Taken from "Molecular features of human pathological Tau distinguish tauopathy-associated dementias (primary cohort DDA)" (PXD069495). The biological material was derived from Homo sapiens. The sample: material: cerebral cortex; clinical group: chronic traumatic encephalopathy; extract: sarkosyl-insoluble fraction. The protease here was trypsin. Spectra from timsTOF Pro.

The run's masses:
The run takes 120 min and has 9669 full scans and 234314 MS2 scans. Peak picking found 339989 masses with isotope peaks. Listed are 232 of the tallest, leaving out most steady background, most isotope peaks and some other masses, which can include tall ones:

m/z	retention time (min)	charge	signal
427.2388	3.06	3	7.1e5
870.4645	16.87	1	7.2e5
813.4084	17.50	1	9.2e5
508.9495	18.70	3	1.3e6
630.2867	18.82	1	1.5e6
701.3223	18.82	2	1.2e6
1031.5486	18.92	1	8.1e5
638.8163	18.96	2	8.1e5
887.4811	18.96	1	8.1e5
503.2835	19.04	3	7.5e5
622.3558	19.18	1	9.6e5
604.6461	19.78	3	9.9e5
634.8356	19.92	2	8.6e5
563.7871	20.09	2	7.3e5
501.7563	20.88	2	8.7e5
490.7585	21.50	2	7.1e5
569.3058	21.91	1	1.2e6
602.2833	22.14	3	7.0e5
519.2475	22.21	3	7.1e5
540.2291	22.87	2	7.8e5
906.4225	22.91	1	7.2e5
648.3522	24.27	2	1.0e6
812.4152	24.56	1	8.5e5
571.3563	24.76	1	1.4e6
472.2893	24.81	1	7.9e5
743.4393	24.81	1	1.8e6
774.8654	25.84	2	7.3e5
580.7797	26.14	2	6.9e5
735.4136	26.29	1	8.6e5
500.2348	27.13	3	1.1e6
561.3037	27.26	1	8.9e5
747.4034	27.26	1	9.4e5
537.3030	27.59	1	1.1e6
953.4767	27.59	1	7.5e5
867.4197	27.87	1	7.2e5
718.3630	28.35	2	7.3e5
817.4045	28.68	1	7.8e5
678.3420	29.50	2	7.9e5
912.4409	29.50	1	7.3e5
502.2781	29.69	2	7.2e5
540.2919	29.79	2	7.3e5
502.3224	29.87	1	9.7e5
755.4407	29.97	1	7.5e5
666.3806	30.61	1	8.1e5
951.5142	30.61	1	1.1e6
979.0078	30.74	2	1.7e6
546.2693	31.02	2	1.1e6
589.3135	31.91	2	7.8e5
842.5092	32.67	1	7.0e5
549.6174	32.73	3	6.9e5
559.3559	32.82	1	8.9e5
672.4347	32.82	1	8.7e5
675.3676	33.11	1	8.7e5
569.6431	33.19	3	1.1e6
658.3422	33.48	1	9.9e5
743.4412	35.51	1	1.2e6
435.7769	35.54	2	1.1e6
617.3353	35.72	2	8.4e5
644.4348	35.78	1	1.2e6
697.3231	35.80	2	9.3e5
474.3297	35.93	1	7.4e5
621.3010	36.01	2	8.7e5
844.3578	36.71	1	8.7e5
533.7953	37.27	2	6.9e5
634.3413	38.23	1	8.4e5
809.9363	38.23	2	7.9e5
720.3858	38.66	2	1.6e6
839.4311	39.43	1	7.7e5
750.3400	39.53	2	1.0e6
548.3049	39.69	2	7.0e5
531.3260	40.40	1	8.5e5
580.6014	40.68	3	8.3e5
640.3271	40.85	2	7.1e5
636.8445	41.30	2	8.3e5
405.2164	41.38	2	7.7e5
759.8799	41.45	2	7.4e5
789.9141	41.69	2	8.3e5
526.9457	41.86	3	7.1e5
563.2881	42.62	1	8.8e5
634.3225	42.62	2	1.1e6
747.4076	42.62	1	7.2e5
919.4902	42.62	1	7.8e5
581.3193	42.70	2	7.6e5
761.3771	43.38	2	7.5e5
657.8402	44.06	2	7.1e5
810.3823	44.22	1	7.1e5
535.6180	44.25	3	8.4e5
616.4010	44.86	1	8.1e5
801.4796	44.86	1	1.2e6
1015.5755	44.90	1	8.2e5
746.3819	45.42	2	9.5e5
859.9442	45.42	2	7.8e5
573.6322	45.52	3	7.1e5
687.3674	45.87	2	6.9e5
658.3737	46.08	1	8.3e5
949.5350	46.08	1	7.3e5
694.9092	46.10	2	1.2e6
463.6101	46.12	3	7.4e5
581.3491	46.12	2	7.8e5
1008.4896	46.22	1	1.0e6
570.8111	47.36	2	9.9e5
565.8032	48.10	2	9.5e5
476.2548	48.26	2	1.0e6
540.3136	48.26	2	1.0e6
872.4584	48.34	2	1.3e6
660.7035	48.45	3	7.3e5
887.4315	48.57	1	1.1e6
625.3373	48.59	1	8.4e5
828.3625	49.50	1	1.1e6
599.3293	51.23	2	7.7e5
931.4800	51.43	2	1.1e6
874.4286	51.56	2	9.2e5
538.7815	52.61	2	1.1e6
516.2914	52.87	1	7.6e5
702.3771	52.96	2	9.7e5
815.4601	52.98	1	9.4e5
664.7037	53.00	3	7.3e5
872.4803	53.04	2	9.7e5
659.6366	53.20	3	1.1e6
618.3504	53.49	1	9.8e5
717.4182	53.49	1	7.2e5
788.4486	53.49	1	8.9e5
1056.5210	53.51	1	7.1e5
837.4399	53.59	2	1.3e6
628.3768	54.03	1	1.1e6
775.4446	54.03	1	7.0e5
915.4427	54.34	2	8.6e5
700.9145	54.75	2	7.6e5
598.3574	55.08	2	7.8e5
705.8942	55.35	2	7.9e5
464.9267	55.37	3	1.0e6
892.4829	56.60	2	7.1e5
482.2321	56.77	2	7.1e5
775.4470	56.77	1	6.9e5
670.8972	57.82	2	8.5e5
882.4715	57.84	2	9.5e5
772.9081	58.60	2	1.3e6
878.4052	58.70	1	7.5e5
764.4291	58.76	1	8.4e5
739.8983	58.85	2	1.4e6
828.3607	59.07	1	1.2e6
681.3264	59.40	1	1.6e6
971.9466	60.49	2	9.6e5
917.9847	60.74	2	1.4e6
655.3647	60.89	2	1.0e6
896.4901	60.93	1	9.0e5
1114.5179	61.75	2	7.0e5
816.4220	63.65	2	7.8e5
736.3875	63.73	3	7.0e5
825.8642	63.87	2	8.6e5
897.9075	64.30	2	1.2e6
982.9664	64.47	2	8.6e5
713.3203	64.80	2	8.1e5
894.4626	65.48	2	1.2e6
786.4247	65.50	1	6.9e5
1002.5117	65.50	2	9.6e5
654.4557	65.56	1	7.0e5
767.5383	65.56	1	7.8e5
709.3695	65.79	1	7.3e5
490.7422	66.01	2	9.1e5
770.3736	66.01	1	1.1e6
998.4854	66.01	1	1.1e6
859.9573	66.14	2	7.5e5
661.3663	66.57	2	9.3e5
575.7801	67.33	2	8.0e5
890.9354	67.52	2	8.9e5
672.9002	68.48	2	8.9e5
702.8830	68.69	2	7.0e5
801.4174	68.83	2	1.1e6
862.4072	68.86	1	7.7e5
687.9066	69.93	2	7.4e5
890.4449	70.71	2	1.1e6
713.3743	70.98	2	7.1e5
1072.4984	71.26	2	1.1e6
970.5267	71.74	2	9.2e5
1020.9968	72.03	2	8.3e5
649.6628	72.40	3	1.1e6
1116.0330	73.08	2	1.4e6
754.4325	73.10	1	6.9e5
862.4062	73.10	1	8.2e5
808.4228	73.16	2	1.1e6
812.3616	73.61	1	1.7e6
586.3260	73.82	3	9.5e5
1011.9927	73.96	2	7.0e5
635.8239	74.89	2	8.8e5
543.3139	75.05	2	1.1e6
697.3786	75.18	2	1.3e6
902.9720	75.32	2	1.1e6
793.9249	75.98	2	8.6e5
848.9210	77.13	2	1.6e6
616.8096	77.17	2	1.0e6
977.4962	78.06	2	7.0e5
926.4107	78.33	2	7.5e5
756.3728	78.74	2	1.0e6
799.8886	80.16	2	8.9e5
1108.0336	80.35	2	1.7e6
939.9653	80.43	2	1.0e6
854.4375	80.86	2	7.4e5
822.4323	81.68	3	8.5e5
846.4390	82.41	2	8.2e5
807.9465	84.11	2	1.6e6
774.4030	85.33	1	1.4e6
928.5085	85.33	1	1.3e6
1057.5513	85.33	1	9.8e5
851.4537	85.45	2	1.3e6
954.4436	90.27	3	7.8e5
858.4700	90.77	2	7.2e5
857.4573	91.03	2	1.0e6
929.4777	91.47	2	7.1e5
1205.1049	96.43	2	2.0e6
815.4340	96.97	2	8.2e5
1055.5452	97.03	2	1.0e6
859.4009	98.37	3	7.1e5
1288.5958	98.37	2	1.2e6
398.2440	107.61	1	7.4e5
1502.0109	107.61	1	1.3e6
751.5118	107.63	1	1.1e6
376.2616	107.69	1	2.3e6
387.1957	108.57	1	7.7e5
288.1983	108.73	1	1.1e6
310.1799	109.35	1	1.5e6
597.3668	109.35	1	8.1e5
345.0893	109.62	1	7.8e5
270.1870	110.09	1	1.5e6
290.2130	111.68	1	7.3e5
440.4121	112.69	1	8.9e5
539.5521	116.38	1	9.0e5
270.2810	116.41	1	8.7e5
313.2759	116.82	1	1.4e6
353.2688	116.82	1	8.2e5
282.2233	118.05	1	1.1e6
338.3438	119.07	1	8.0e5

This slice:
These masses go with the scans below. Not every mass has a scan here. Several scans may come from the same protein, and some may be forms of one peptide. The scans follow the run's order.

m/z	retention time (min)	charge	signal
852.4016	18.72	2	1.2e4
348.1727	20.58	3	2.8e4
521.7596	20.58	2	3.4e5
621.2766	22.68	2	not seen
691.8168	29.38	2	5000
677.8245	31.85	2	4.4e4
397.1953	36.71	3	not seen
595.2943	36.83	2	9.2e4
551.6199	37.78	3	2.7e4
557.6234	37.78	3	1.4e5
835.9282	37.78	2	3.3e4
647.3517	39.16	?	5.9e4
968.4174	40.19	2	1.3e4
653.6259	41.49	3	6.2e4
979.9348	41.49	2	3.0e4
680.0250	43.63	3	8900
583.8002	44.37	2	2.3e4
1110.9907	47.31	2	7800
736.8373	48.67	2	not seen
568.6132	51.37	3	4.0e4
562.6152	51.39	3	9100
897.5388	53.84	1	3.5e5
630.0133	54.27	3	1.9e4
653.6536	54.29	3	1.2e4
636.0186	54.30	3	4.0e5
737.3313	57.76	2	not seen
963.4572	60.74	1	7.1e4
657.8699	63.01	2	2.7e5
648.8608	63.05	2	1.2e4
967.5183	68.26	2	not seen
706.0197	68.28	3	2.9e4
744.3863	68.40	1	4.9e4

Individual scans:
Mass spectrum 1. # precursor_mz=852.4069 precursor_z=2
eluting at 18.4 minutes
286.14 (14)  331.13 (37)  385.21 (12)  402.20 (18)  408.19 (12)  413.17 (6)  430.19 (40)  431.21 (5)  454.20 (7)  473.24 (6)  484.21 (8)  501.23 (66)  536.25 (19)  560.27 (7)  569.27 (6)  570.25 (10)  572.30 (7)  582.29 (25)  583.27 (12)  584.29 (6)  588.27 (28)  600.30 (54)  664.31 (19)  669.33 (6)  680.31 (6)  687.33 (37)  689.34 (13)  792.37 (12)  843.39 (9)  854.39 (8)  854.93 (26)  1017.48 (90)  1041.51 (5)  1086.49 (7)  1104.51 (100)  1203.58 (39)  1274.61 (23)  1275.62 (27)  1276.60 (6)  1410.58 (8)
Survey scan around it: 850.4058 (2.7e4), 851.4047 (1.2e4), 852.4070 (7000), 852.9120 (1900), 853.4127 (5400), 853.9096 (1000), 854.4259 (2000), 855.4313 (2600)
What it could be:
1. SQDVAVSPQQQQC[Propionamide]SK (confidence 99%)
From: Enhancer of mRNA-decapping protein 3 (EDC3, Q96F86)
Labelled peaks: 1104.51 [y9], 1017.48 [y8], 501.23 [b5], 600.30 [b6], 430.19 [b4], 1203.58 [y10], 687.33 [b7], 331.13 [b3], 1275.62 [y11 M+1], 582.29 [b6-H2O], 1274.61 [y11], 536.25 [y4], 664.31 [y5], 402.20 [a4], 286.14 [internal-DVA], 583.27 [b6-NH3], 792.37 [y6], 408.19 [y3], 385.21 [internal-DVAV], 843.39 [parent-H2O 2+], 572.30 [a6], 1086.49 [y9-H2O], 473.24 [a5], 413.17 [b4-NH3], 669.33 [b7-H2O]

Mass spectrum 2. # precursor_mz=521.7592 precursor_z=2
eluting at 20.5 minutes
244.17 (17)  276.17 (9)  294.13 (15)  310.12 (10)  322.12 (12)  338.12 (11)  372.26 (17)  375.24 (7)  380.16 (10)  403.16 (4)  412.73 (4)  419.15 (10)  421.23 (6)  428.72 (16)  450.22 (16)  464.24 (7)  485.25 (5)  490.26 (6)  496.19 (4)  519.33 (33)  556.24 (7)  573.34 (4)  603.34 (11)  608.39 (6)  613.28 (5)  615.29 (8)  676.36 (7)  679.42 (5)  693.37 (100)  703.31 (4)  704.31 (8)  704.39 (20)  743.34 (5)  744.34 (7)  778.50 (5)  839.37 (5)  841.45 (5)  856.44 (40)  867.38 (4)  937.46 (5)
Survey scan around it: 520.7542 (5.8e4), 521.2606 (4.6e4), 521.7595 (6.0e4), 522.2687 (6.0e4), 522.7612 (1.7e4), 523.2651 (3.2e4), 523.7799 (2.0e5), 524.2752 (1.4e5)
What it could be:
1. DAYC[Propionamide]FKPK (confidence 99%)
From: Versican core protein (VCAN, P13611)
Labelled peaks: 693.37 [y5], 856.44 [y6], 519.33 [y4], 372.26 [y3], 244.17 [y2], 450.22 [internal-C[Propionamide]FK], 428.72 [y6 2+], 294.13 [internal-C[Propionamide]F-CO], 322.12 [internal-C[Propionamide]F], 338.12 [internal-YC[Propionamide]], 310.12 [internal-YC[Propionamide]-CO], 276.17 [internal-FK], 676.36 [y5-NH3], 464.24 [y7 2+], 613.28 [internal-YC[Propionamide]FK]

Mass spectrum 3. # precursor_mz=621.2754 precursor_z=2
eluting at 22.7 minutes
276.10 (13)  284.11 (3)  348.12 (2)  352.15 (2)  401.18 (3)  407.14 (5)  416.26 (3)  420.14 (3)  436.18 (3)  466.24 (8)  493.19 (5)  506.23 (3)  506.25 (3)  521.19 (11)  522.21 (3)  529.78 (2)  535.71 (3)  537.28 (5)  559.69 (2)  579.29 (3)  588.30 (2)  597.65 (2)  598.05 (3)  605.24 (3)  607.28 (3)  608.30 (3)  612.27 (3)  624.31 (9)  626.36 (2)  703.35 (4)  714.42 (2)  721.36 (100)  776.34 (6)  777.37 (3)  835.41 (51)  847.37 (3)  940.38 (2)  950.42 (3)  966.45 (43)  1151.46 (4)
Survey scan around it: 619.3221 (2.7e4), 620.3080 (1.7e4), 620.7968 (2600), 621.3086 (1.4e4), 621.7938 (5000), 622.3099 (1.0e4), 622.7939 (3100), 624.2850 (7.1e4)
What it could be:
1. TC[Propionamide]MNPSAYQR (confidence 99%)
From: Versican core protein (VCAN, P13611)
Labelled peaks: 721.36 [y6], 835.41 [y7], 966.45 [y8], 276.10 [b2], 521.19 [b4], 624.31 [y5], 466.24 [y3], 493.19 [a4], 407.14 [b3], 537.28 [y4], 703.35 [y6-H2O], 420.14 [internal-C[Propionamide]MN], 612.27 [parent-H2O 2+]

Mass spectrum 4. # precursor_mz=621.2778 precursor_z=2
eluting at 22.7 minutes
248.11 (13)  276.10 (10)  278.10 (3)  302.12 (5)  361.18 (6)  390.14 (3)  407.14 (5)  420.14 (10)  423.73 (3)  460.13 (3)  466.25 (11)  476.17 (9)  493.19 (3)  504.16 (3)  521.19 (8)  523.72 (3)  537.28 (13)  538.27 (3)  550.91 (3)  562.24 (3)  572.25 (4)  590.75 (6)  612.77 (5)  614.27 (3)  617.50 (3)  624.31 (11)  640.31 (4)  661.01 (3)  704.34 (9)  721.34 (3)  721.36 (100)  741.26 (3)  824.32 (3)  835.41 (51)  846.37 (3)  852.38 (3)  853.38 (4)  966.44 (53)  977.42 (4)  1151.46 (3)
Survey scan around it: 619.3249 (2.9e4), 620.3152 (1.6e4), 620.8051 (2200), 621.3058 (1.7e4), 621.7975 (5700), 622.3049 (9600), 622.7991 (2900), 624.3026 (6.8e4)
Same precursor as scan 3 and at about the same time. Recurring here: that scan's b3, b4, y3, y4, y5, y6, y7 and y8.
What it could be:
1. TC[Propionamide]MNPSAYQR (confidence 99%)
From: Versican core protein (VCAN, P13611)
Labelled peaks: 721.36 [y6], 966.44 [y8], 835.41 [y7], 537.28 [y4], 248.11 [a2], 466.25 [y3], 624.31 [y5], 276.10 [b2], 420.14 [internal-C[Propionamide]MN], 704.34 [y6-NH3], 521.19 [b4], 361.18 [y6 2+], 407.14 [b3], 612.77 [parent-NH3 2+], 504.16 [b4-NH3], 562.24 [y9-NH3 2+], 493.19 [a4]

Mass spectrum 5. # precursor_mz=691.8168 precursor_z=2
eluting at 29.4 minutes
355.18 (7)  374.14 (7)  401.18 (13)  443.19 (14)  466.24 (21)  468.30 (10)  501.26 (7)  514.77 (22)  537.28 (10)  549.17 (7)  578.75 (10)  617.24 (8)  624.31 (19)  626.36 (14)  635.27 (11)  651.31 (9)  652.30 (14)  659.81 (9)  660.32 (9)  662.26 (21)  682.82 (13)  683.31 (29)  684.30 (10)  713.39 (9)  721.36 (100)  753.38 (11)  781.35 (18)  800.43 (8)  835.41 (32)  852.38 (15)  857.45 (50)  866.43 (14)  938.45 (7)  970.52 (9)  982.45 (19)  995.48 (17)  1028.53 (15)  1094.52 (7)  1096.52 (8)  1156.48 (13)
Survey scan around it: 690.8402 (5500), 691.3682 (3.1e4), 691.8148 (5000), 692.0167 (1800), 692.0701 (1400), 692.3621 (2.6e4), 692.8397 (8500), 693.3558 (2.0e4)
Against scan 4, the neutral mass is about 141.08 Da heavier. Recurring here: scan 4's y3, y4, y5, y6 and y7. Shifted by that mass: that scan's b4 to 662.26 (b5 here).
What it could be:
1. [Formyl]-ITC[Propionamide]MNPSAYQR (confidence 60%)
2. IT[Formyl]C[Propionamide]MNPSAYQR (confidence 15%)
Positional isomers that this scan does not fully resolve.
From: Versican core protein (VCAN, P13611), if the peptide is right
Labelled peaks (best match): 721.36 [y6], 835.41 [y7], 662.26 [b5], 466.24 [y3], 624.31 [y5], 537.28 [y4]

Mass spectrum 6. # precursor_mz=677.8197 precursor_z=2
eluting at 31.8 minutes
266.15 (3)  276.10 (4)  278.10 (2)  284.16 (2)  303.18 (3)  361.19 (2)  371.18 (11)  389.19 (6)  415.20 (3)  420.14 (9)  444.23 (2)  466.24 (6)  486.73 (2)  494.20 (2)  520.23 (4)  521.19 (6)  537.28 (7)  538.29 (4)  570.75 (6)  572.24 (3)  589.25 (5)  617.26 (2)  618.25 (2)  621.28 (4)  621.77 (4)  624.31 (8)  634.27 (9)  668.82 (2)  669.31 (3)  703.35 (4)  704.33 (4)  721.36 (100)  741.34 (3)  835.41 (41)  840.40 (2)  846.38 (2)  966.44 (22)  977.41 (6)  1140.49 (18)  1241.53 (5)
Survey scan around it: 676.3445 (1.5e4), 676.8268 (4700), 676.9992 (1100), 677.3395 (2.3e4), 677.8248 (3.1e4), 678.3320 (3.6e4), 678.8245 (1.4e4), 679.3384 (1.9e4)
Against scan 4, the neutral mass is about 113.08 Da heavier. The peaks in common include scan 4's y3, y4, y5, y6, y6 2+, y7 and y8. Moved by the same mass: scan 4's b2 to 389.19 (b3 here), b3 to 520.23 (b4 here), b4 to 634.27 (b5 here).
What it could be:
1. ITC[Propionamide]MNPSAYQR (confidence 99%)
From: Versican core protein (VCAN, P13611)
Labelled peaks: 721.36 [y6], 835.41 [y7], 966.44 [y8], 1140.49 [y9], 371.18 [b3-H2O], 420.14 [internal-C[Propionamide]MN], 634.27 [b5], 624.31 [y5], 537.28 [y4], 521.19 [internal-TC[Propionamide]MN], 389.19 [b3], 466.24 [y3], 570.75 [y9 2+], 1241.53 [y10], 704.33 [y6-NH3], 276.10 [internal-TC[Propionamide]], 703.35 [y6-H2O], 520.23 [b4], 621.28 [y10 2+], 303.18 [y2], 669.31 [parent-NH3 2+], 361.19 [y6 2+]

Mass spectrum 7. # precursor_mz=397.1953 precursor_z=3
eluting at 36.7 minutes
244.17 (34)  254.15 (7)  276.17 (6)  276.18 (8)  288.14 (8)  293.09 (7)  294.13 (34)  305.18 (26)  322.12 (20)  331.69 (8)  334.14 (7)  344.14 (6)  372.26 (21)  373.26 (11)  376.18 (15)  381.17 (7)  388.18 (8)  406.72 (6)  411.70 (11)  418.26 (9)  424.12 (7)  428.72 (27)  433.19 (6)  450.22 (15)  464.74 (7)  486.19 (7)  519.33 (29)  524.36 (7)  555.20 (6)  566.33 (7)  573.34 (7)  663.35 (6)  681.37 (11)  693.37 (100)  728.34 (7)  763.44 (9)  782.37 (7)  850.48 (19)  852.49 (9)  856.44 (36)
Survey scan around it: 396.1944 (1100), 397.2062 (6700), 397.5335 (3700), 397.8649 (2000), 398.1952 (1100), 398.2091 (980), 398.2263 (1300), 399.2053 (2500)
Relative to scan 2, the neutral mass is about 147.06 Da heavier. Recurring here: scan 2's y2, y3, y4, y5, y6 and y6 2+.
What it could be:
1. FDAYC[Propionamide]FKPK (confidence 99%)
From: Versican core protein (VCAN, P13611)
Labelled peaks: 693.37 [y5], 856.44 [y6], 244.17 [y2], 519.33 [y4], 428.72 [y6 2+], 372.26 [y3], 450.22 [internal-C[Propionamide]FK], 334.14 [b3]

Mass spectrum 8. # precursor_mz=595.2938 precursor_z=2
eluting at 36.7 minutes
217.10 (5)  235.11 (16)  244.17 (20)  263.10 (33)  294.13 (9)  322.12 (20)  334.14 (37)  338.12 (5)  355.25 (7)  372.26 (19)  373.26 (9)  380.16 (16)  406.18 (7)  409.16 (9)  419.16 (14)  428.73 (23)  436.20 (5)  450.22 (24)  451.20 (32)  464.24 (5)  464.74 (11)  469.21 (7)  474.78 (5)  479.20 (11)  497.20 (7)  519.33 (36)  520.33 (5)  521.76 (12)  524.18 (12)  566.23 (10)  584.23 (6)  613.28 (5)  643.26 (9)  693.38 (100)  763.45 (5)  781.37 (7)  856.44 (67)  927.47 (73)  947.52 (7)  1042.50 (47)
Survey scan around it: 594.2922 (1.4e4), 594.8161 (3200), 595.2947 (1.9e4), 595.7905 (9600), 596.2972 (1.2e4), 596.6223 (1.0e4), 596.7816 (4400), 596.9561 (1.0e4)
Same neutral mass as scan 7, at another charge and at about the same time. Recurring here: that scan's b3, y2, y3, y4, y5, y6 and y6 2+.
What it could be:
1. FDAYC[Propionamide]FKPK (confidence 99%)
From: Versican core protein (VCAN, P13611)
Labelled peaks: 693.38 [y5], 927.47 [y7], 856.44 [y6], 1042.50 [y8], 334.14 [b3], 519.33 [y4], 263.10 [b2], 450.22 [internal-C[Propionamide]FK], 428.73 [y6 2+], 244.17 [y2], 322.12 [internal-C[Propionamide]F], 372.26 [y3], 235.11 [a2], 524.18 [internal-DAYC[Propionamide]], 521.76 [y8 2+], 479.20 [b4-H2O], 294.13 [internal-C[Propionamide]F-CO], 409.16 [internal-AYC[Propionamide]], 497.20 [b4], 469.21 [a4], 464.24 [y7 2+], 338.12 [internal-YC[Propionamide]], 613.28 [internal-YC[Propionamide]FK]

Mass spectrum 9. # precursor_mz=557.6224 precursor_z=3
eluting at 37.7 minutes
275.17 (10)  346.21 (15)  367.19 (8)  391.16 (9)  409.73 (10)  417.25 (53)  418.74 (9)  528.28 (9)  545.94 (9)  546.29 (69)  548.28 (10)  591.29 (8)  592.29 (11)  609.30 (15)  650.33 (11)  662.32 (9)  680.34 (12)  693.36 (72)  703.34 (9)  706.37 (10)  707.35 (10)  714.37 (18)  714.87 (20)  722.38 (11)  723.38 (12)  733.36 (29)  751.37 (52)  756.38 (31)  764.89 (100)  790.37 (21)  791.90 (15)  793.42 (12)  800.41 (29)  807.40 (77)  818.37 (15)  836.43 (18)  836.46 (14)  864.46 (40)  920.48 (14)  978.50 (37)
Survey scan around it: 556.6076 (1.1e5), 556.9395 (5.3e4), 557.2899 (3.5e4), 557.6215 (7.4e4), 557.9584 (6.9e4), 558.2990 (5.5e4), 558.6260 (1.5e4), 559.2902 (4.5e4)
What it could be:
1. AATSRYTLNFEAAQK (confidence 99%)
From: Versican core protein (VCAN, P13611)
Labelled peaks: 764.89 [y13 2+], 807.40 [y7], 693.36 [y6], 546.29 [y5], 417.25 [y4], 751.37 [b7], 864.46 [b8], 978.50 [b9], 756.38 [y13-NH3 2+], 800.41 [y14 2+], 733.36 [b7-H2O], 790.37 [y7-NH3], 714.87 [y12 2+ M+1], 714.37 [y12 2+], 346.21 [y3], 791.90 [y14-NH3 2+], 920.48 [y8], 836.46 [a8], 723.38 [a7], 650.33 [b6], 275.17 [y2], 528.28 [y5-H2O], 391.16 [internal-NFE], 367.19 [b7-H2O 2+]

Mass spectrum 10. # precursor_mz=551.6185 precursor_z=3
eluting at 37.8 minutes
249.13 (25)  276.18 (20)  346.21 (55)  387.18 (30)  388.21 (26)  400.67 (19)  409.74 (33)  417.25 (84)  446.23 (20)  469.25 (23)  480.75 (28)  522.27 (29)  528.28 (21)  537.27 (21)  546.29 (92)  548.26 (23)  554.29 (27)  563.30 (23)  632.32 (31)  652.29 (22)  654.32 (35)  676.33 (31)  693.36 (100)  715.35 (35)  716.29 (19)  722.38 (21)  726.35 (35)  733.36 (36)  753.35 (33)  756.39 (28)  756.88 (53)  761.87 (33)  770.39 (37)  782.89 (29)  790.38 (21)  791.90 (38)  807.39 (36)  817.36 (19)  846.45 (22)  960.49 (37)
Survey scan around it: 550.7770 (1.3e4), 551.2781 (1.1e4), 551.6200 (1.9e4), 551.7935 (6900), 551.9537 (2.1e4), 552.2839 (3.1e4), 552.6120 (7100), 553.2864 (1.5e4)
What it could be:
1. AAT[Dehydrated]SRYTLNFEAAQK (confidence 50%)
2. AATS[Dehydrated]RYTLNFEAAQK (confidence 35%)
Positional isomers that this scan does not fully resolve.
From: Versican core protein (VCAN, P13611)
Labelled peaks (best match): 693.36 [y6], 546.29 [y5], 417.25 [y4], 346.21 [y3], 960.49 [b9], 733.36 [b7], 807.39 [y7], 654.32 [b12 2+], 715.35 [b7-H2O], 632.32 [b6], 676.33 [y6-NH3], 782.89 [y14-NH3 2+], 480.75 [b9 2+], 554.29 [b10 2+], 469.25 [b5], 846.45 [b8], 528.28 [y5-H2O], 790.38 [y7-NH3]

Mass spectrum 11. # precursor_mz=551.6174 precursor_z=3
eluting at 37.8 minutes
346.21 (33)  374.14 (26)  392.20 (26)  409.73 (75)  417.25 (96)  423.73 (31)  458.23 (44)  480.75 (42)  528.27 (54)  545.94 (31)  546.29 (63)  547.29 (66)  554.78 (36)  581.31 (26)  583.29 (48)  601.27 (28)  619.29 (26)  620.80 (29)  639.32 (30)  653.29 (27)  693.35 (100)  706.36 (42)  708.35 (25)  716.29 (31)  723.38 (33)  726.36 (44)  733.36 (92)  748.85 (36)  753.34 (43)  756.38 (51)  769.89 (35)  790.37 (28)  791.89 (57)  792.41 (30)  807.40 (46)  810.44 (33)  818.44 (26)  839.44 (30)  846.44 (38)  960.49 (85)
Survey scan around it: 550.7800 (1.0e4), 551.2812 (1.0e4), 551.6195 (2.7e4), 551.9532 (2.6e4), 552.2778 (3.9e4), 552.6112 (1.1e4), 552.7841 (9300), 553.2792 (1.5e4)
What it could be:
1. AATSRYT[Dehydrated]LNFEAAQK (confidence 15%)
2. AAT[Dehydrated]SRYTLNFEAAQK (confidence 15%)
3. AATS[Dehydrated]RYTLNFEAAQK (confidence 10%)
Positional isomers that this scan does not fully resolve.
From: Versican core protein (VCAN, P13611), if the peptide is right
Labelled peaks (best match): 693.35 [y6], 417.25 [y4], 733.36 [b7], 960.49 [b9], 546.29 [y5], 528.27 [y5-H2O], 807.40 [y7], 480.75 [b9 2+], 846.44 [b8], 346.21 [y3], 423.73 [b8 2+], 545.94 [parent-NH3 3+], 790.37 [y7-NH3]

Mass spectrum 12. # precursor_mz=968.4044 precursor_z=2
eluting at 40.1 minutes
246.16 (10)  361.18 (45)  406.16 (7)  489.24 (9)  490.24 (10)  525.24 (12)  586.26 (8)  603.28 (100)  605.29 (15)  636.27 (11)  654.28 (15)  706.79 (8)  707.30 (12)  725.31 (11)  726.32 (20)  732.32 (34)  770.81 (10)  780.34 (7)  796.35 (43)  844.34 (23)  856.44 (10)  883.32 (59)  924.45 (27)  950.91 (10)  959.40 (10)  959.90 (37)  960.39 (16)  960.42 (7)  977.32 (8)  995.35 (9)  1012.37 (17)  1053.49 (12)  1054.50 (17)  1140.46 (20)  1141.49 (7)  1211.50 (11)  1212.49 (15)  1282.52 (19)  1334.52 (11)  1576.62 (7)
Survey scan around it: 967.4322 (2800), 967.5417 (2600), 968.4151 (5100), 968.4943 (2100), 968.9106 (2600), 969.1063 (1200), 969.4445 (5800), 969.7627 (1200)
What it could be:
1. FTFEEAAKEC[Trioxidation]ENQDAR (confidence 90%)
From: Versican core protein (VCAN, P13611)
Labelled peaks: 603.28 [y5], 883.32 [y7], 361.18 [y3], 796.35 [b7], 959.90 [parent-NH3 2+], 732.32 [y6], 924.45 [b8], 844.34 [y14 2+], 1140.46 [y9], 1282.52 [y11], 1012.37 [y8], 654.28 [b5], 1053.49 [b9], 525.24 [b4], 707.30 [b6-H2O], 725.31 [b6], 1211.50 [y10], 636.27 [b5-H2O], 246.16 [y2], 959.40 [parent-H2O 2+], 770.81 [y13 2+], 995.35 [y8-NH3], 489.24 [y4], 586.26 [y5-NH3], 406.16 [internal-FEE]

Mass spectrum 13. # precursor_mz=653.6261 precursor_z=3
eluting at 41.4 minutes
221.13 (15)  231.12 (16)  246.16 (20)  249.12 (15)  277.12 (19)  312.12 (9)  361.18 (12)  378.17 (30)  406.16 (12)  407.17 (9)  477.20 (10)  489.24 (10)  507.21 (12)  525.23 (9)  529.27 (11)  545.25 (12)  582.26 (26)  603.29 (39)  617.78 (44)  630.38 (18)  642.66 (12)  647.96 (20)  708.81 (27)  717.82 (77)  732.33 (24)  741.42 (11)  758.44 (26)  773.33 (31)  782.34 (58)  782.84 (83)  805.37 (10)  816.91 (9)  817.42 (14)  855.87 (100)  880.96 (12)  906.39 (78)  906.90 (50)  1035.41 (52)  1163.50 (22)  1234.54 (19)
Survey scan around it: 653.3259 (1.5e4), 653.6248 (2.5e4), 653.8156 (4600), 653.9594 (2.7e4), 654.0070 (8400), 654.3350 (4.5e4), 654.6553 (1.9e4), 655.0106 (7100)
Relative to scan 12, this peptide measures about 23.06 Da heavier. Shared peaks include scan 12's b4, y2, y3, y4, y5 and y6. Moved by the same mass, divided by the ion's charge: scan 12's y7 to 906.39, y8 to 1035.41, y9 to 1163.50, y10 to 1234.54, y13 2+ to 782.34.
What it could be:
1. FTFEEAAKEC[Propionamide]ENQDAR (confidence 99%)
From: Versican core protein (VCAN, P13611)
Labelled peaks: 855.87 [y14 2+], 782.84 [y13 2+ M+1], 906.39 [y7], 717.82 [y12 2+], 782.34 [y13 2+], 1035.41 [y8], 617.78 [y10 2+], 603.29 [y5], 773.33 [y13-H2O 2+], 708.81 [y12-H2O 2+], 582.26 [y9 2+], 732.33 [y6], 1163.50 [y9], 647.96 [parent-NH3 3+], 246.16 [y2], 1234.54 [y10], 277.12 [internal-FE], 231.12 [b2-H2O], 221.13 [a2], 249.12 [b2], 361.18 [y3], 489.24 [y4], 477.20 [internal-FEEA], 525.23 [b4]

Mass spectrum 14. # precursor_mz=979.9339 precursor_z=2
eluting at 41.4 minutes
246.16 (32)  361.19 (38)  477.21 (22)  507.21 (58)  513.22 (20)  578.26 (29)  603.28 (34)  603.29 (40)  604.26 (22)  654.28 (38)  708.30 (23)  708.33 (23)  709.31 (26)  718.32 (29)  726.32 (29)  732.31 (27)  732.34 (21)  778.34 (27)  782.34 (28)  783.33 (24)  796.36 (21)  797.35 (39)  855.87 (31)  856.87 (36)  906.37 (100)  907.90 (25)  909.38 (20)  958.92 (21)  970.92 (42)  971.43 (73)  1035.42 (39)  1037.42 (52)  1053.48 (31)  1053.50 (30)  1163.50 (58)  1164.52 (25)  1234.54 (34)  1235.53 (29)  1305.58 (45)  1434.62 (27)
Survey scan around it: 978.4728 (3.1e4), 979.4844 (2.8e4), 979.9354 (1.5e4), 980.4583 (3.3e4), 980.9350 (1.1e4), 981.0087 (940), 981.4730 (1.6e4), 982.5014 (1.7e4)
The same neutral mass as scan 13, in a different charge state and at about the same time. The peaks in common include scan 13's y5, y6, y7, y8, y9, y10, y13 2+ and y14 2+.
What it could be:
1. FTFEEAAKEC[Propionamide]ENQDAR (confidence 99%)
From: Versican core protein (VCAN, P13611)
Labelled peaks: 906.37 [y7], 971.43 [parent-NH3 2+], 1163.50 [y9], 507.21 [internal-TFEE], 1305.58 [y11], 970.92 [parent-H2O 2+], 603.29 [y5], 1035.42 [y8], 654.28 [b5], 361.19 [y3], 1234.54 [y10], 246.16 [y2], 855.87 [y14 2+], 1053.50 [b9], 782.34 [y13 2+], 1434.62 [y12], 778.34 [b7-H2O], 709.31 [y12-NH3 2+], 796.36 [b7], 732.34 [y6]

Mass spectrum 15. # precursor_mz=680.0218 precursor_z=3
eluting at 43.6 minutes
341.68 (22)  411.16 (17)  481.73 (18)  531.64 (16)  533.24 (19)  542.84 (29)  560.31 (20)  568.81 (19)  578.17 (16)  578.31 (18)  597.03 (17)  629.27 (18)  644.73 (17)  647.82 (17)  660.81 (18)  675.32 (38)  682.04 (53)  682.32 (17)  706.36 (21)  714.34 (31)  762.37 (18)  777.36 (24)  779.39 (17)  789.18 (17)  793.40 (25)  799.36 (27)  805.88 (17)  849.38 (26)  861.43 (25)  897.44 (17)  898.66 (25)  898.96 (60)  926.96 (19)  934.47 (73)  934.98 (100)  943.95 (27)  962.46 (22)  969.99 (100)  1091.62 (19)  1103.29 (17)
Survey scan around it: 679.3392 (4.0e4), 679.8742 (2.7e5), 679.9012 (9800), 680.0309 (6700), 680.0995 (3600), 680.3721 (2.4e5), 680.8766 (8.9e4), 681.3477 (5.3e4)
What it could be:
1. VAAGAQIHQSLLC[Propionamide]DNAEVK (confidence 90%)
From: Translation initiation factor eIF2B subunit epsilon (EIF2B5, Q13144)
Labelled peaks: 934.98 [y17 2+ M+1], 969.99 [y18 2+], 934.47 [y17 2+], 898.96 [y16 2+], 675.32 [y6], 714.34 [y12 2+], 849.38 [y7], 861.43 [y15-H2O 2+], 962.46 [y8], 560.31 [y5], 762.37 [y13-NH3 2+], 481.73 [y8 2+]

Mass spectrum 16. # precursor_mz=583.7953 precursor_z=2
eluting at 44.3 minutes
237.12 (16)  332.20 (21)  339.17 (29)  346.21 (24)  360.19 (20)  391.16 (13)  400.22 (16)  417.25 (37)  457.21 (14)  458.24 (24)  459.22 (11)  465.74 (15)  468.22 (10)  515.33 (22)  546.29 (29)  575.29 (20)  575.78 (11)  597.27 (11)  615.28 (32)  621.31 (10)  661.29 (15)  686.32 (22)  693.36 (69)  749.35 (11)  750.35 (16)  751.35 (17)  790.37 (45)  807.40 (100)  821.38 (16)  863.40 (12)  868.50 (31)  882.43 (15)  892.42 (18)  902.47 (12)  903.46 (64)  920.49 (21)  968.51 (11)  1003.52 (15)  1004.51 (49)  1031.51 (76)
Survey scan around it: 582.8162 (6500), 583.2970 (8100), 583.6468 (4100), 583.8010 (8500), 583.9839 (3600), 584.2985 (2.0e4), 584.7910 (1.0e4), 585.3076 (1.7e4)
Relative to scan 9, this peptide measures about 504.27 Da lighter. Recurring here: that scan's y3, y4, y5, y6, y7 and y8. Shifted by that mass: that scan's b8 to 360.19 (b3 here).
What it could be:
1. YT[Dehydrated]LNFEAAQK (confidence 90%)
From: Versican core protein (VCAN, P13611)
Labelled peaks: 807.40 [y7], 693.36 [y6], 903.46 [y8-NH3], 790.37 [y7-NH3], 417.25 [y4], 546.29 [y5], 346.21 [y3], 458.24 [internal-T[Dehydrated]LNF], 920.49 [y8], 332.20 [a3], 360.19 [b3], 575.29 [parent-NH3 2+], 892.42 [b8], 821.38 [b7], 750.35 [b6], 400.22 [y4-NH3], 1003.52 [y9], 457.21 [b4-NH3], 902.47 [y8-H2O], 621.31 [b5]

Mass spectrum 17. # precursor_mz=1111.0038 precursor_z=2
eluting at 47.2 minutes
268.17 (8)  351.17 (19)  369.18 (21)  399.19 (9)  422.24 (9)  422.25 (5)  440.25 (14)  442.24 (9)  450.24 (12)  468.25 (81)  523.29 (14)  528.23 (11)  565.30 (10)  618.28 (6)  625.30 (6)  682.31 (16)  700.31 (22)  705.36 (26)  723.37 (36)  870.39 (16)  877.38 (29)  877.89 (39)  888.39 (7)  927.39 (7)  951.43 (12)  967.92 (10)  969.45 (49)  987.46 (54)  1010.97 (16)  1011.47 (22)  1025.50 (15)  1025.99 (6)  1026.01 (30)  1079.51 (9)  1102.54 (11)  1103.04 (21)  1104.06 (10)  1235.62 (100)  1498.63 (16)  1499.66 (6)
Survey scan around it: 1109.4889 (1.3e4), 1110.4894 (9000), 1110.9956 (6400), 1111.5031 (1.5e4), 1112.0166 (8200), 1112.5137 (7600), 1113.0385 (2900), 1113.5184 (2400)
What it could be:
1. EAPAVPSAPPSYEEATSGEGM[Oxidation]K (confidence 90%)
From: Protein lifeguard 2 (FAIM2, Q9BWQ8)
Labelled peaks: 468.25 [b5], 877.89 [y17 2+ M+1], 723.37 [b8], 877.38 [y17 2+], 705.36 [b8-H2O], 1011.47 [y20 2+ M+1], 369.18 [b4], 351.17 [y3], 1498.63 [y14], 1010.97 [y20 2+], 523.29 [internal-PAVPSA], 450.24 [b5-H2O], 565.30 [b6]

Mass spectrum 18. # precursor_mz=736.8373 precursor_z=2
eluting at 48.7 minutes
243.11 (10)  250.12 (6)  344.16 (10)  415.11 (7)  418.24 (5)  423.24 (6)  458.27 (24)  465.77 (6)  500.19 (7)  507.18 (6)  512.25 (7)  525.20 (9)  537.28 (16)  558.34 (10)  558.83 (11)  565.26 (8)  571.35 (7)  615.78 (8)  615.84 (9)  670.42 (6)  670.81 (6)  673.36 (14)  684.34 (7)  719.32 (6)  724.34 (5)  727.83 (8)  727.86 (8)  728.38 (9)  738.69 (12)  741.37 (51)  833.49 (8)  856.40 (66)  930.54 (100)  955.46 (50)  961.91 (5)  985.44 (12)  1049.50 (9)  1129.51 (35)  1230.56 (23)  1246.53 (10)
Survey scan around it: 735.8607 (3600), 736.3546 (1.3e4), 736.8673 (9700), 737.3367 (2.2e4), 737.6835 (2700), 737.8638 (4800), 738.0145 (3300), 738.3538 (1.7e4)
What it could be:
1. NGATC[Propionamide]VDGFNTFR (confidence 99%)
From: Versican core protein (VCAN, P13611)
Labelled peaks: 856.40 [y7], 741.37 [y6], 955.46 [y8], 1129.51 [y9], 1230.56 [y10], 537.28 [y4], 344.16 [b4], 243.11 [b3], 565.26 [y9 2+], 727.83 [parent-H2O 2+], 615.78 [y10 2+], 500.19 [b5-H2O], 670.81 [y12-H2O 2+], 423.24 [y3], 724.34 [y6-NH3]

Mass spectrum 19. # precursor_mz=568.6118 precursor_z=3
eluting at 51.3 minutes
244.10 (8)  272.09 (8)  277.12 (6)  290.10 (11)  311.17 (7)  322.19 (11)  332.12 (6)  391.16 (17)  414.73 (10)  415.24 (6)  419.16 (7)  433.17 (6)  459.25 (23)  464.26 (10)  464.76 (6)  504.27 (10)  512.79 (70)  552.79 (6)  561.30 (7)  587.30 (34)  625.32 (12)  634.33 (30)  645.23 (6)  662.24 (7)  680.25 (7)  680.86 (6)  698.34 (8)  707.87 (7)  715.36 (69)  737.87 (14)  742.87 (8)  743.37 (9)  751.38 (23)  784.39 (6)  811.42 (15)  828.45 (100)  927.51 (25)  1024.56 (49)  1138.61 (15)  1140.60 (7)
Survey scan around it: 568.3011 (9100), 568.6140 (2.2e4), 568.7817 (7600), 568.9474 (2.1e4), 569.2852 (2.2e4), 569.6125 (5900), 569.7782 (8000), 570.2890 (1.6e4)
What it could be:
1. SDSFENPVLQQHFR (confidence 99%)
From: X-ray repair cross-complementing protein 6 (XRCC6, P12956)
Labelled peaks: 828.45 [y6], 512.79 [y8 2+], 715.36 [y5], 1024.56 [y8], 587.30 [y4], 634.33 [y10 2+], 927.51 [y7], 459.25 [y3], 751.38 [y12 2+], 391.16 [internal-FEN], 1138.61 [y9], 811.42 [y6-NH3], 625.32 [y10-H2O 2+], 290.10 [b3], 322.19 [y2], 504.27 [y8-NH3 2+], 414.73 [y6 2+], 464.26 [y7 2+], 743.37 [y12-NH3 2+ M+1], 272.09 [b3-H2O], 698.34 [y5-NH3], 742.87 [y12-NH3 2+], 419.16 [b4-H2O], 707.87 [y11 2+], 680.25 [b6], 561.30 [y9-NH3 2+], 662.24 [b6-H2O], 277.12 [internal-FE]

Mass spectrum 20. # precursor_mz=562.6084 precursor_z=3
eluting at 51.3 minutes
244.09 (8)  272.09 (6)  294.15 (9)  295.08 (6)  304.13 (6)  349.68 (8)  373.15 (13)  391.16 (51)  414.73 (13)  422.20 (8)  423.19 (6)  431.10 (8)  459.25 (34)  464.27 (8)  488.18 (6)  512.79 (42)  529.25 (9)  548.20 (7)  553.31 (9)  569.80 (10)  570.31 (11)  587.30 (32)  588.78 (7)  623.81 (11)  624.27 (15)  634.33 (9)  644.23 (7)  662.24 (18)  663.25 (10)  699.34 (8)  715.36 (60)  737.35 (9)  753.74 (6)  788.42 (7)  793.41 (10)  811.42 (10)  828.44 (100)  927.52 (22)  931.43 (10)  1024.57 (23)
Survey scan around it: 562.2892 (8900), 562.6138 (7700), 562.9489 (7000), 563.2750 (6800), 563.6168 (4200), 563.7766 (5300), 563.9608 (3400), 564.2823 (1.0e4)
What it could be:
1. S[Dehydrated]DSFENPVLQQHFR (confidence 30%)
2. SDS[Dehydrated]FENPVLQQHFR (confidence 30%)
3. SD[Dehydrated]SFENPVLQQHFR (confidence 25%)
Positional isomers that this scan does not fully resolve.
From: X-ray repair cross-complementing protein 6 (XRCC6, P12956)
Labelled peaks (best match): 828.44 [y6], 715.36 [y5], 391.16 [internal-FEN], 512.79 [y8 2+], 459.25 [y3], 587.30 [y4], 1024.57 [y8], 927.52 [y7], 662.24 [b6], 373.15 [internal-FEN-H2O], 414.73 [y6 2+], 811.42 [y6-NH3], 569.80 [y9 2+], 634.33 [y10 2+], 349.68 [y5-NH3 2+], 464.27 [y7 2+], 244.09 [a3], 548.20 [b5], 644.23 [b6-H2O], 272.09 [b3]

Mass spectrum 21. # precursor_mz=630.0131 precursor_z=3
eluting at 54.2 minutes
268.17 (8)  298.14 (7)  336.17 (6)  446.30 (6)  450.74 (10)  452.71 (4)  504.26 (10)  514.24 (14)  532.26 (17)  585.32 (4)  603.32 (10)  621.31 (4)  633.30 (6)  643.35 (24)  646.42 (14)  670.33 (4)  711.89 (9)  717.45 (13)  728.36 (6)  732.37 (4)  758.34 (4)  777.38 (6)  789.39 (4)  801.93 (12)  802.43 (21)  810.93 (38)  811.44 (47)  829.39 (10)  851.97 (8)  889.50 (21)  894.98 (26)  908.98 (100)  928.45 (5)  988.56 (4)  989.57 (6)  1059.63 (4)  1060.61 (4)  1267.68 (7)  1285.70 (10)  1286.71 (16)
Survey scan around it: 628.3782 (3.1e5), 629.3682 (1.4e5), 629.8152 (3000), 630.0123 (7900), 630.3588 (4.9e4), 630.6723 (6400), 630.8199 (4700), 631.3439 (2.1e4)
What it could be:
1. VS[Dehydrated]VPTHPEAVGDASLTVVK (confidence 75%)
2. VSVPT[Dehydrated]HPEAVGDASLTVVK (confidence 15%)
Positional isomers that this scan does not fully resolve.
From: Versican core protein (VCAN, P13611)
Labelled peaks (best match): 811.44 [y16 2+ M+1], 810.93 [y16 2+], 894.98 [y18 2+], 643.35 [y13 2+], 802.43 [y16-NH3 2+], 889.50 [y9], 1286.71 [y13 M+1], 646.42 [y6], 717.45 [y7], 801.93 [y16-H2O 2+], 450.74 [b9 2+], 1285.70 [y13], 603.32 [b6], 711.89 [y14 2+], 851.97 [y17-NH3 2+], 298.14 [internal-PEA], 1267.68 [y13-H2O], 633.30 [internal-PTHPEA], 336.17 [internal-PTH], 446.30 [y4], 585.32 [b6-H2O], 988.56 [y10]

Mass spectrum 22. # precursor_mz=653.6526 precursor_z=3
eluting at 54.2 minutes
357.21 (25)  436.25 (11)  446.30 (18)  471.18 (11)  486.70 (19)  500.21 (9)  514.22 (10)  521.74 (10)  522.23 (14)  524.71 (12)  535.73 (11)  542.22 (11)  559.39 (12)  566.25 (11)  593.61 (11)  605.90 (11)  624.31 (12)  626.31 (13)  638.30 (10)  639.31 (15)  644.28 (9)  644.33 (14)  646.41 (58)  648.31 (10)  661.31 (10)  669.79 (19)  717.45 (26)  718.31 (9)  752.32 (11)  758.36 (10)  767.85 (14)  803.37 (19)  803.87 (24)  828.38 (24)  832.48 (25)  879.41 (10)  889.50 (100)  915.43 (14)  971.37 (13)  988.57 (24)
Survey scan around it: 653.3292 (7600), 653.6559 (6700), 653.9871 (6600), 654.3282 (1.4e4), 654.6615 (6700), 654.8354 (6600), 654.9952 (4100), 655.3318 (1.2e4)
What it could be:
1. VSVPTHPEAVGDASLTVVK, carrying an iron(III) ion in place of three protons (+52.911 Da) at an undetermined site (confidence 40%)
From: Versican core protein (VCAN, P13611), if the peptide is right
Labelled peaks: 889.50 [y9], 646.41 [y6], 717.45 [y7], 832.48 [y8], 988.57 [y10], 828.38 [y16-H2O 2+], 446.30 [y4], 971.37 [b9], 559.39 [y5], 436.25 [y9-H2O 2+], 535.73 [b10 2+]

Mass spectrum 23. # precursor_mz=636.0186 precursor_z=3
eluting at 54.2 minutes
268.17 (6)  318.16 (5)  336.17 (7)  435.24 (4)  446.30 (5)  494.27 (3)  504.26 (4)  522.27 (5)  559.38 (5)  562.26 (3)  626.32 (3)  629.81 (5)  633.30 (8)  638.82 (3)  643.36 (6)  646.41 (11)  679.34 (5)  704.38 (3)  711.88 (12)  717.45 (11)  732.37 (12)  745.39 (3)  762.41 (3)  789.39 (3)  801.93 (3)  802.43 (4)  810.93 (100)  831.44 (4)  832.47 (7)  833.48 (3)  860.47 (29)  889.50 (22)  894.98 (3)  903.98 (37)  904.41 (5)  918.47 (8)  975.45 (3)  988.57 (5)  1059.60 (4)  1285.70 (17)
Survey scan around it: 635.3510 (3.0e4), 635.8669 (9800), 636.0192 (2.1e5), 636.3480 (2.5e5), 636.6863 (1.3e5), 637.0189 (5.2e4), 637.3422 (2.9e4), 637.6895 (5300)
What it could be:
1. VSVPTHPEAVGDASLTVVK (confidence 99%)
From: Versican core protein (VCAN, P13611)
Labelled peaks: 810.93 [y16 2+], 903.98 [y18 2+], 860.47 [y17 2+], 889.50 [y9], 1285.70 [y13], 711.88 [y14 2+], 717.45 [y7], 646.41 [y6], 633.30 [internal-PTHPEA], 918.47 [b9], 336.17 [internal-PTH], 643.36 [y13 2+], 268.17 [b3-H2O], 318.16 [internal-PTH-H2O], 559.38 [y5], 988.57 [y10], 446.30 [y4], 1059.60 [y11], 435.24 [internal-VPTH], 802.43 [y16-H2O 2+ M+1], 894.98 [y18-H2O 2+], 801.93 [y16-H2O 2+], 562.26 [internal-PTHPE], 762.41 [y15 2+]

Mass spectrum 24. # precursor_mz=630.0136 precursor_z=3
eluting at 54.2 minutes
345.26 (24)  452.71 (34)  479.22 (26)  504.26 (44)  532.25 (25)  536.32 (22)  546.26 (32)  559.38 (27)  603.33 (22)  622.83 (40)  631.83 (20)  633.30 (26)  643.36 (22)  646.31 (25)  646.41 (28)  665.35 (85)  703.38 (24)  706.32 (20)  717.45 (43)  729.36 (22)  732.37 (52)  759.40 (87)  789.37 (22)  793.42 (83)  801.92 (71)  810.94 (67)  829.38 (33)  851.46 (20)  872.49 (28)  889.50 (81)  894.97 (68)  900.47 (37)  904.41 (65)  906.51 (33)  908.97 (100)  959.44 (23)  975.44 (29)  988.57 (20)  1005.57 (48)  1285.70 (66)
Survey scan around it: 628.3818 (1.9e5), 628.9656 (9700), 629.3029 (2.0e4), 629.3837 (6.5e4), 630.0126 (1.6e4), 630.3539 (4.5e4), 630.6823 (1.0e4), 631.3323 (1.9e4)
Against scan 23, this peptide measures about 18.01 Da lighter. The peaks in common include scan 23's y5, y6, y7, y9, y10, y13 and y13 2+. Shifted by that mass, divided by the ion's charge: that scan's b9 to 900.47, y16 2+ to 801.92, y17 2+ to 851.46, y18 2+ to 894.97.
What it could be:
1. VSVPT[Dehydrated]HPEAVGDASLTVVK (confidence 75%)
2. VS[Dehydrated]VPTHPEAVGDASLTVVK (confidence 10%)
Positional isomers that this scan does not fully resolve.
From: Versican core protein (VCAN, P13611)
Labelled peaks (best match): 793.42 [y16-NH3 2+], 889.50 [y9], 801.92 [y16 2+], 894.97 [y18 2+], 1285.70 [y13], 717.45 [y7], 900.47 [b9], 646.41 [y6], 559.38 [y5], 345.26 [y3], 703.38 [y14-NH3 2+], 643.36 [y13 2+], 603.33 [b6], 851.46 [y17 2+], 988.57 [y10]

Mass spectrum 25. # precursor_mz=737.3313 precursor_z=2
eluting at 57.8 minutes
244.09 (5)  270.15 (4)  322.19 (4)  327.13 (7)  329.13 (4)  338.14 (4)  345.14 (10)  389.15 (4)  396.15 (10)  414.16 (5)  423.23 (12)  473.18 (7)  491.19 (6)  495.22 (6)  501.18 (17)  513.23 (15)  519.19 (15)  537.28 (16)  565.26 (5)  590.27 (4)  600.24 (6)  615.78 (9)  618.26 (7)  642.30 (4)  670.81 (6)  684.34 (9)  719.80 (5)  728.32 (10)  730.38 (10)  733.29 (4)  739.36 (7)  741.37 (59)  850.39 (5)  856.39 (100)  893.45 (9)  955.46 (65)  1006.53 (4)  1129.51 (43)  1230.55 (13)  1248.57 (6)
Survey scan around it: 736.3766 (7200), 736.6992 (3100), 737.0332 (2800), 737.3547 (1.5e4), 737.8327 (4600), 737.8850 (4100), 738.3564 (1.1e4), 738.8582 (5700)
Relative to scan 18, this peptide measures about 0.99 Da heavier. Recurring here: scan 18's y4, y6, y7, y8, y9, y9 2+, y10 and y10 2+. Shifted by that mass: scan 18's b3 to 244.09, b4 to 345.14.
What it could be:
1. N[Deamidated]GATC[Propionamide]VDGFNTFR (confidence 99%)
From: Versican core protein (VCAN, P13611)
Labelled peaks: 856.39 [y7], 955.46 [y8], 741.37 [y6], 1129.51 [y9], 501.18 [b5-H2O], 537.28 [y4], 519.19 [b5], 1230.55 [y10], 423.23 [y3], 728.32 [parent-H2O 2+], 345.14 [b4], 615.78 [y10 2+], 684.34 [y5], 327.13 [b4-H2O], 618.26 [b6], 491.19 [a5], 600.24 [b6-H2O], 670.81 [y12-H2O 2+], 565.26 [y9 2+], 244.09 [b3], 322.19 [y2], 389.15 [internal-C[Propionamide]VD], 733.29 [b7], 642.30 [y11-H2O 2+]

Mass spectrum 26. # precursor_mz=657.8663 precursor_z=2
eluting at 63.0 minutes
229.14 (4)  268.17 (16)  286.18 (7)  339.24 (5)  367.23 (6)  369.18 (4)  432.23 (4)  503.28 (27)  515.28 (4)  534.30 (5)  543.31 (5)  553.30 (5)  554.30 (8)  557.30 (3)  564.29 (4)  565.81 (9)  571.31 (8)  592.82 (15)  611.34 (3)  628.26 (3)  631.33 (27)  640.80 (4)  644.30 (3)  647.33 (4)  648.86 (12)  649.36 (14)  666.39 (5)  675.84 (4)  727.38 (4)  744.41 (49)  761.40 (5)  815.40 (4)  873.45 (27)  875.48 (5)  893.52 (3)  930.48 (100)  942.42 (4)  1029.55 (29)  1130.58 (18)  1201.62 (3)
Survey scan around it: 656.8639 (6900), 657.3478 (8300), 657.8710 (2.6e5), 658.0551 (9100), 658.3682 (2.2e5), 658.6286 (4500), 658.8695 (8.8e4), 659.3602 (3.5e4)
What it could be:
1. LATVGELQAAWR (confidence 99%)
From: Versican core protein (VCAN, P13611)
Labelled peaks: 930.48 [y8], 744.41 [y6], 1029.55 [y9], 503.28 [y4], 873.45 [y7], 631.33 [y5], 1130.58 [y10], 268.17 [b3-H2O], 592.82 [y11-NH3 2+], 649.36 [parent-NH3 2+], 648.86 [parent-H2O 2+], 565.81 [y10 2+], 571.31 [b6], 286.18 [b3], 367.23 [b4-H2O], 553.30 [b6-H2O], 666.39 [b7-H2O], 543.31 [a6], 432.23 [y3], 727.38 [y6-NH3], 515.28 [y9 2+], 1201.62 [y11], 557.30 [y10-NH3 2+]

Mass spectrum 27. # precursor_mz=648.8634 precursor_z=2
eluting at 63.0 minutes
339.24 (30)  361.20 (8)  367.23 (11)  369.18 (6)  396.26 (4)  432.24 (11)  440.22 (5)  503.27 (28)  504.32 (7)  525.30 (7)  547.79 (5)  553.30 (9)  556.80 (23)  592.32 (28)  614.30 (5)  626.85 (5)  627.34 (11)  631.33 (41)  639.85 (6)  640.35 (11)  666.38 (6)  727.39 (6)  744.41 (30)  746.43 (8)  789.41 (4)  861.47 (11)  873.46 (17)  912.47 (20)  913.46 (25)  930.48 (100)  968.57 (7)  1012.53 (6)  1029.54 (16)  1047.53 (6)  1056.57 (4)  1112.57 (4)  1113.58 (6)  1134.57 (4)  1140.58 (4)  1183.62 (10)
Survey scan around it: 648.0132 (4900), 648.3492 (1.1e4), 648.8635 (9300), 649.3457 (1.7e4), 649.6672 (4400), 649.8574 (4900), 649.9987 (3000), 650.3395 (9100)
Compared with scan 26, the neutral mass is about 18.01 Da lighter. Recurring here: that scan's y3, y4, y5, y6, y7, y8 and y9. Shifted by that mass, divided by the ion's charge: scan 26's b6 to 553.30, y10 to 1112.57, y10 2+ to 556.80, y11 to 1183.62.
What it could be:
1. LAT[Dehydrated]VGELQAAWR (confidence 90%)
From: Versican core protein (VCAN, P13611)
Labelled peaks: 930.48 [y8], 631.33 [y5], 339.24 [a4], 744.41 [y6], 503.27 [y4], 592.32 [y11 2+], 913.46 [y8-NH3], 556.80 [y10 2+], 912.47 [y8-H2O], 873.46 [y7], 1029.54 [y9], 367.23 [b4], 432.24 [y3], 640.35 [parent-NH3 2+], 1183.62 [y11], 553.30 [b6], 361.20 [y2], 525.30 [a6], 1012.53 [y9-NH3], 727.39 [y6-NH3], 666.38 [b7], 639.85 [parent-H2O 2+], 369.18 [internal-T[Dehydrated]VGE], 547.79 [y10-H2O 2+], 614.30 [y5-NH3], 1112.57 [y10]

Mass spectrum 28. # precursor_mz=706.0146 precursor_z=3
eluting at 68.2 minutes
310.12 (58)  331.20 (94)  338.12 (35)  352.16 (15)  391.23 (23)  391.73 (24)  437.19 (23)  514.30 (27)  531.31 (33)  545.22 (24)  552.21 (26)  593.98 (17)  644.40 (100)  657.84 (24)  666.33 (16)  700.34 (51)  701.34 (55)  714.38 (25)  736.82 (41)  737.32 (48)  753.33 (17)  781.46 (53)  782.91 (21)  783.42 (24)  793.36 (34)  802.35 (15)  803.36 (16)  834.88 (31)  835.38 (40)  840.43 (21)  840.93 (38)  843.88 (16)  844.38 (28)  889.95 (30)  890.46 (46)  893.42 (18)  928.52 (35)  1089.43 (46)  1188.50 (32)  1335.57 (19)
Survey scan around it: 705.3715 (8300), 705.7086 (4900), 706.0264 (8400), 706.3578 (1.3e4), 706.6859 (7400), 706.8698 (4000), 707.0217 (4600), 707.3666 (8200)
What it could be:
1. C[Propionamide]YVDHLDGDVFHLTVPSK (confidence 99%)
From: Versican core protein (VCAN, P13611)
Labelled peaks: 644.40 [y6], 331.20 [y3], 310.12 [a2], 781.46 [y7], 700.34 [parent-NH3 3+], 737.32 [b12 2+ M+1], 1089.43 [b9], 890.46 [y16 2+ M+1], 736.82 [b12 2+], 835.38 [b14-H2O 2+ M+1], 840.93 [y15 2+ M+1], 338.12 [b2], 928.52 [y8], 793.36 [b13 2+], 531.31 [y5], 1188.50 [b10], 834.88 [b14-H2O 2+], 889.95 [y16 2+], 844.38 [b14 2+ M+1], 514.30 [y9 2+], 552.21 [b4], 714.38 [y13 2+], 545.22 [b9 2+], 657.84 [y12 2+], 783.42 [y14 2+ M+1], 437.19 [b3], 391.23 [y7 2+], 782.91 [y14 2+], 840.43 [y15 2+], 1335.57 [b11], 893.42 [b15 2+], 843.88 [b14 2+], 802.35 [b6]

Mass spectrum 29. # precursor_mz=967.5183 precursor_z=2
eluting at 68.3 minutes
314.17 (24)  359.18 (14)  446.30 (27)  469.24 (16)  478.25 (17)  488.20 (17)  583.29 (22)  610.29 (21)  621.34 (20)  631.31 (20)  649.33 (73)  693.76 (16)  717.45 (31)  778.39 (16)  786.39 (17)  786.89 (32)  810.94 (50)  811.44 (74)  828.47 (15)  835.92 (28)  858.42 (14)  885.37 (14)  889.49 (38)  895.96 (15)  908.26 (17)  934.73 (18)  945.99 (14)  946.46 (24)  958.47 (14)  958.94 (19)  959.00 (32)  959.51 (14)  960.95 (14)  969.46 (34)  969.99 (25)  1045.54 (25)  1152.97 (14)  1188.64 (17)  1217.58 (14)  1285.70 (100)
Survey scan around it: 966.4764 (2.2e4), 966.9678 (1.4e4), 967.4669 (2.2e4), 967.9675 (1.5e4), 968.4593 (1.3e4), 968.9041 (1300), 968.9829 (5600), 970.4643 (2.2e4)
What it could be:
1. [Formyl]-VSVPTHPEAVGDASLTVVK (confidence 25%)
2. VS[Formyl]VPTHPEAVGDASLTVVK (confidence 10%)
Positional isomers that this scan does not fully resolve.
From: Versican core protein (VCAN, P13611), if the peptide is right
Labelled peaks (best match): 1285.70 [y13], 811.44 [y16 2+ M+1], 649.33 [b6], 810.94 [y16 2+], 889.49 [y9], 959.00 [parent-NH3 2+], 786.89 [b16-H2O 2+ M+1], 717.45 [y7], 835.92 [b17-H2O 2+], 446.30 [y4], 1045.54 [b10], 314.17 [b3], 946.46 [b9], 631.31 [b6-H2O], 786.39 [b16-H2O 2+], 1188.64 [y12], 1217.58 [b12]

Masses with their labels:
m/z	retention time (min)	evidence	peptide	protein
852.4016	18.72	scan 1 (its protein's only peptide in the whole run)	SQDVAVSPQQQQC[Propionamide]SK	EDC3 (rests on one peptide)
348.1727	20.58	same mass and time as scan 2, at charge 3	DAYC[Propionamide]FKPK	VCAN
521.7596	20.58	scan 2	DAYC[Propionamide]FKPK	VCAN
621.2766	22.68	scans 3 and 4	TC[Propionamide]MNPSAYQR	VCAN
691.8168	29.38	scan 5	[Formyl]-ITC[Propionamide]MNPSAYQR (uncertain)	VCAN, if the peptide is right
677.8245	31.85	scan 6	ITC[Propionamide]MNPSAYQR	VCAN
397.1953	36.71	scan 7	FDAYC[Propionamide]FKPK	VCAN
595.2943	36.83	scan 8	FDAYC[Propionamide]FKPK	VCAN
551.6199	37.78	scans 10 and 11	AAT[Dehydrated]SRYTLNFEAAQK (site uncertain)	VCAN
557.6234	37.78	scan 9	AATSRYTLNFEAAQK	VCAN
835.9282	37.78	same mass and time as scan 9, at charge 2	AATSRYTLNFEAAQK	VCAN
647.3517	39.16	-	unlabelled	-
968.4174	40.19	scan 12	FTFEEAAKEC[Trioxidation]ENQDAR	VCAN
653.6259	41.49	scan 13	FTFEEAAKEC[Propionamide]ENQDAR	VCAN
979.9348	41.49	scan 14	FTFEEAAKEC[Propionamide]ENQDAR	VCAN
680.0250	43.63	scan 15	VAAGAQIHQSLLC[Propionamide]DNAEVK	EIF2B5
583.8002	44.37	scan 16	YT[Dehydrated]LNFEAAQK	VCAN
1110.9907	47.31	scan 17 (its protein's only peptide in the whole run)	EAPAVPSAPPSYEEATSGEGM[Oxidation]K	FAIM2 (rests on one peptide)
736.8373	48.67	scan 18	NGATC[Propionamide]VDGFNTFR	VCAN
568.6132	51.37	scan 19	SDSFENPVLQQHFR	XRCC6
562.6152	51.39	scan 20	S[Dehydrated]DSFENPVLQQHFR (site uncertain)	XRCC6
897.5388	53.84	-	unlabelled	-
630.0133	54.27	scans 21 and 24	VS[Dehydrated]VPTHPEAVGDASLTVVK (site uncertain)	VCAN
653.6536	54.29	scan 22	VSVPTHPEAVGDASLTVVK plus an iron(III) ion in place of three protons (+52.911 Da), site not determined (only a guess)	VCAN, if the peptide is right
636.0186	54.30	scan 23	VSVPTHPEAVGDASLTVVK	VCAN
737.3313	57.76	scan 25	N[Deamidated]GATC[Propionamide]VDGFNTFR	VCAN
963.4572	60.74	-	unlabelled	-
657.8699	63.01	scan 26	LATVGELQAAWR	VCAN
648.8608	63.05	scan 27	LAT[Dehydrated]VGELQAAWR	VCAN
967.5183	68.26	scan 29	[Formyl]-VSVPTHPEAVGDASLTVVK (only a guess)	VCAN, if the peptide is right
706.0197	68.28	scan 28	C[Propionamide]YVDHLDGDVFHLTVPSK	VCAN
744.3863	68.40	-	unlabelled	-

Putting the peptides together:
- Scans 2, 3, 4, 6, 7, 8, 9, 10, 12, 13, 14, 16, 18, 21, 23, 24, 25, 26, 27 and 28: 11 peptides of Versican core protein (VCAN, P13611). These scans cover residues 101-119, 156-170, 243-288, 341-349, 3138-3150 and 3350-3360 of its 3396 residues. Scans 5, 11, 22 and 29 may belong here too.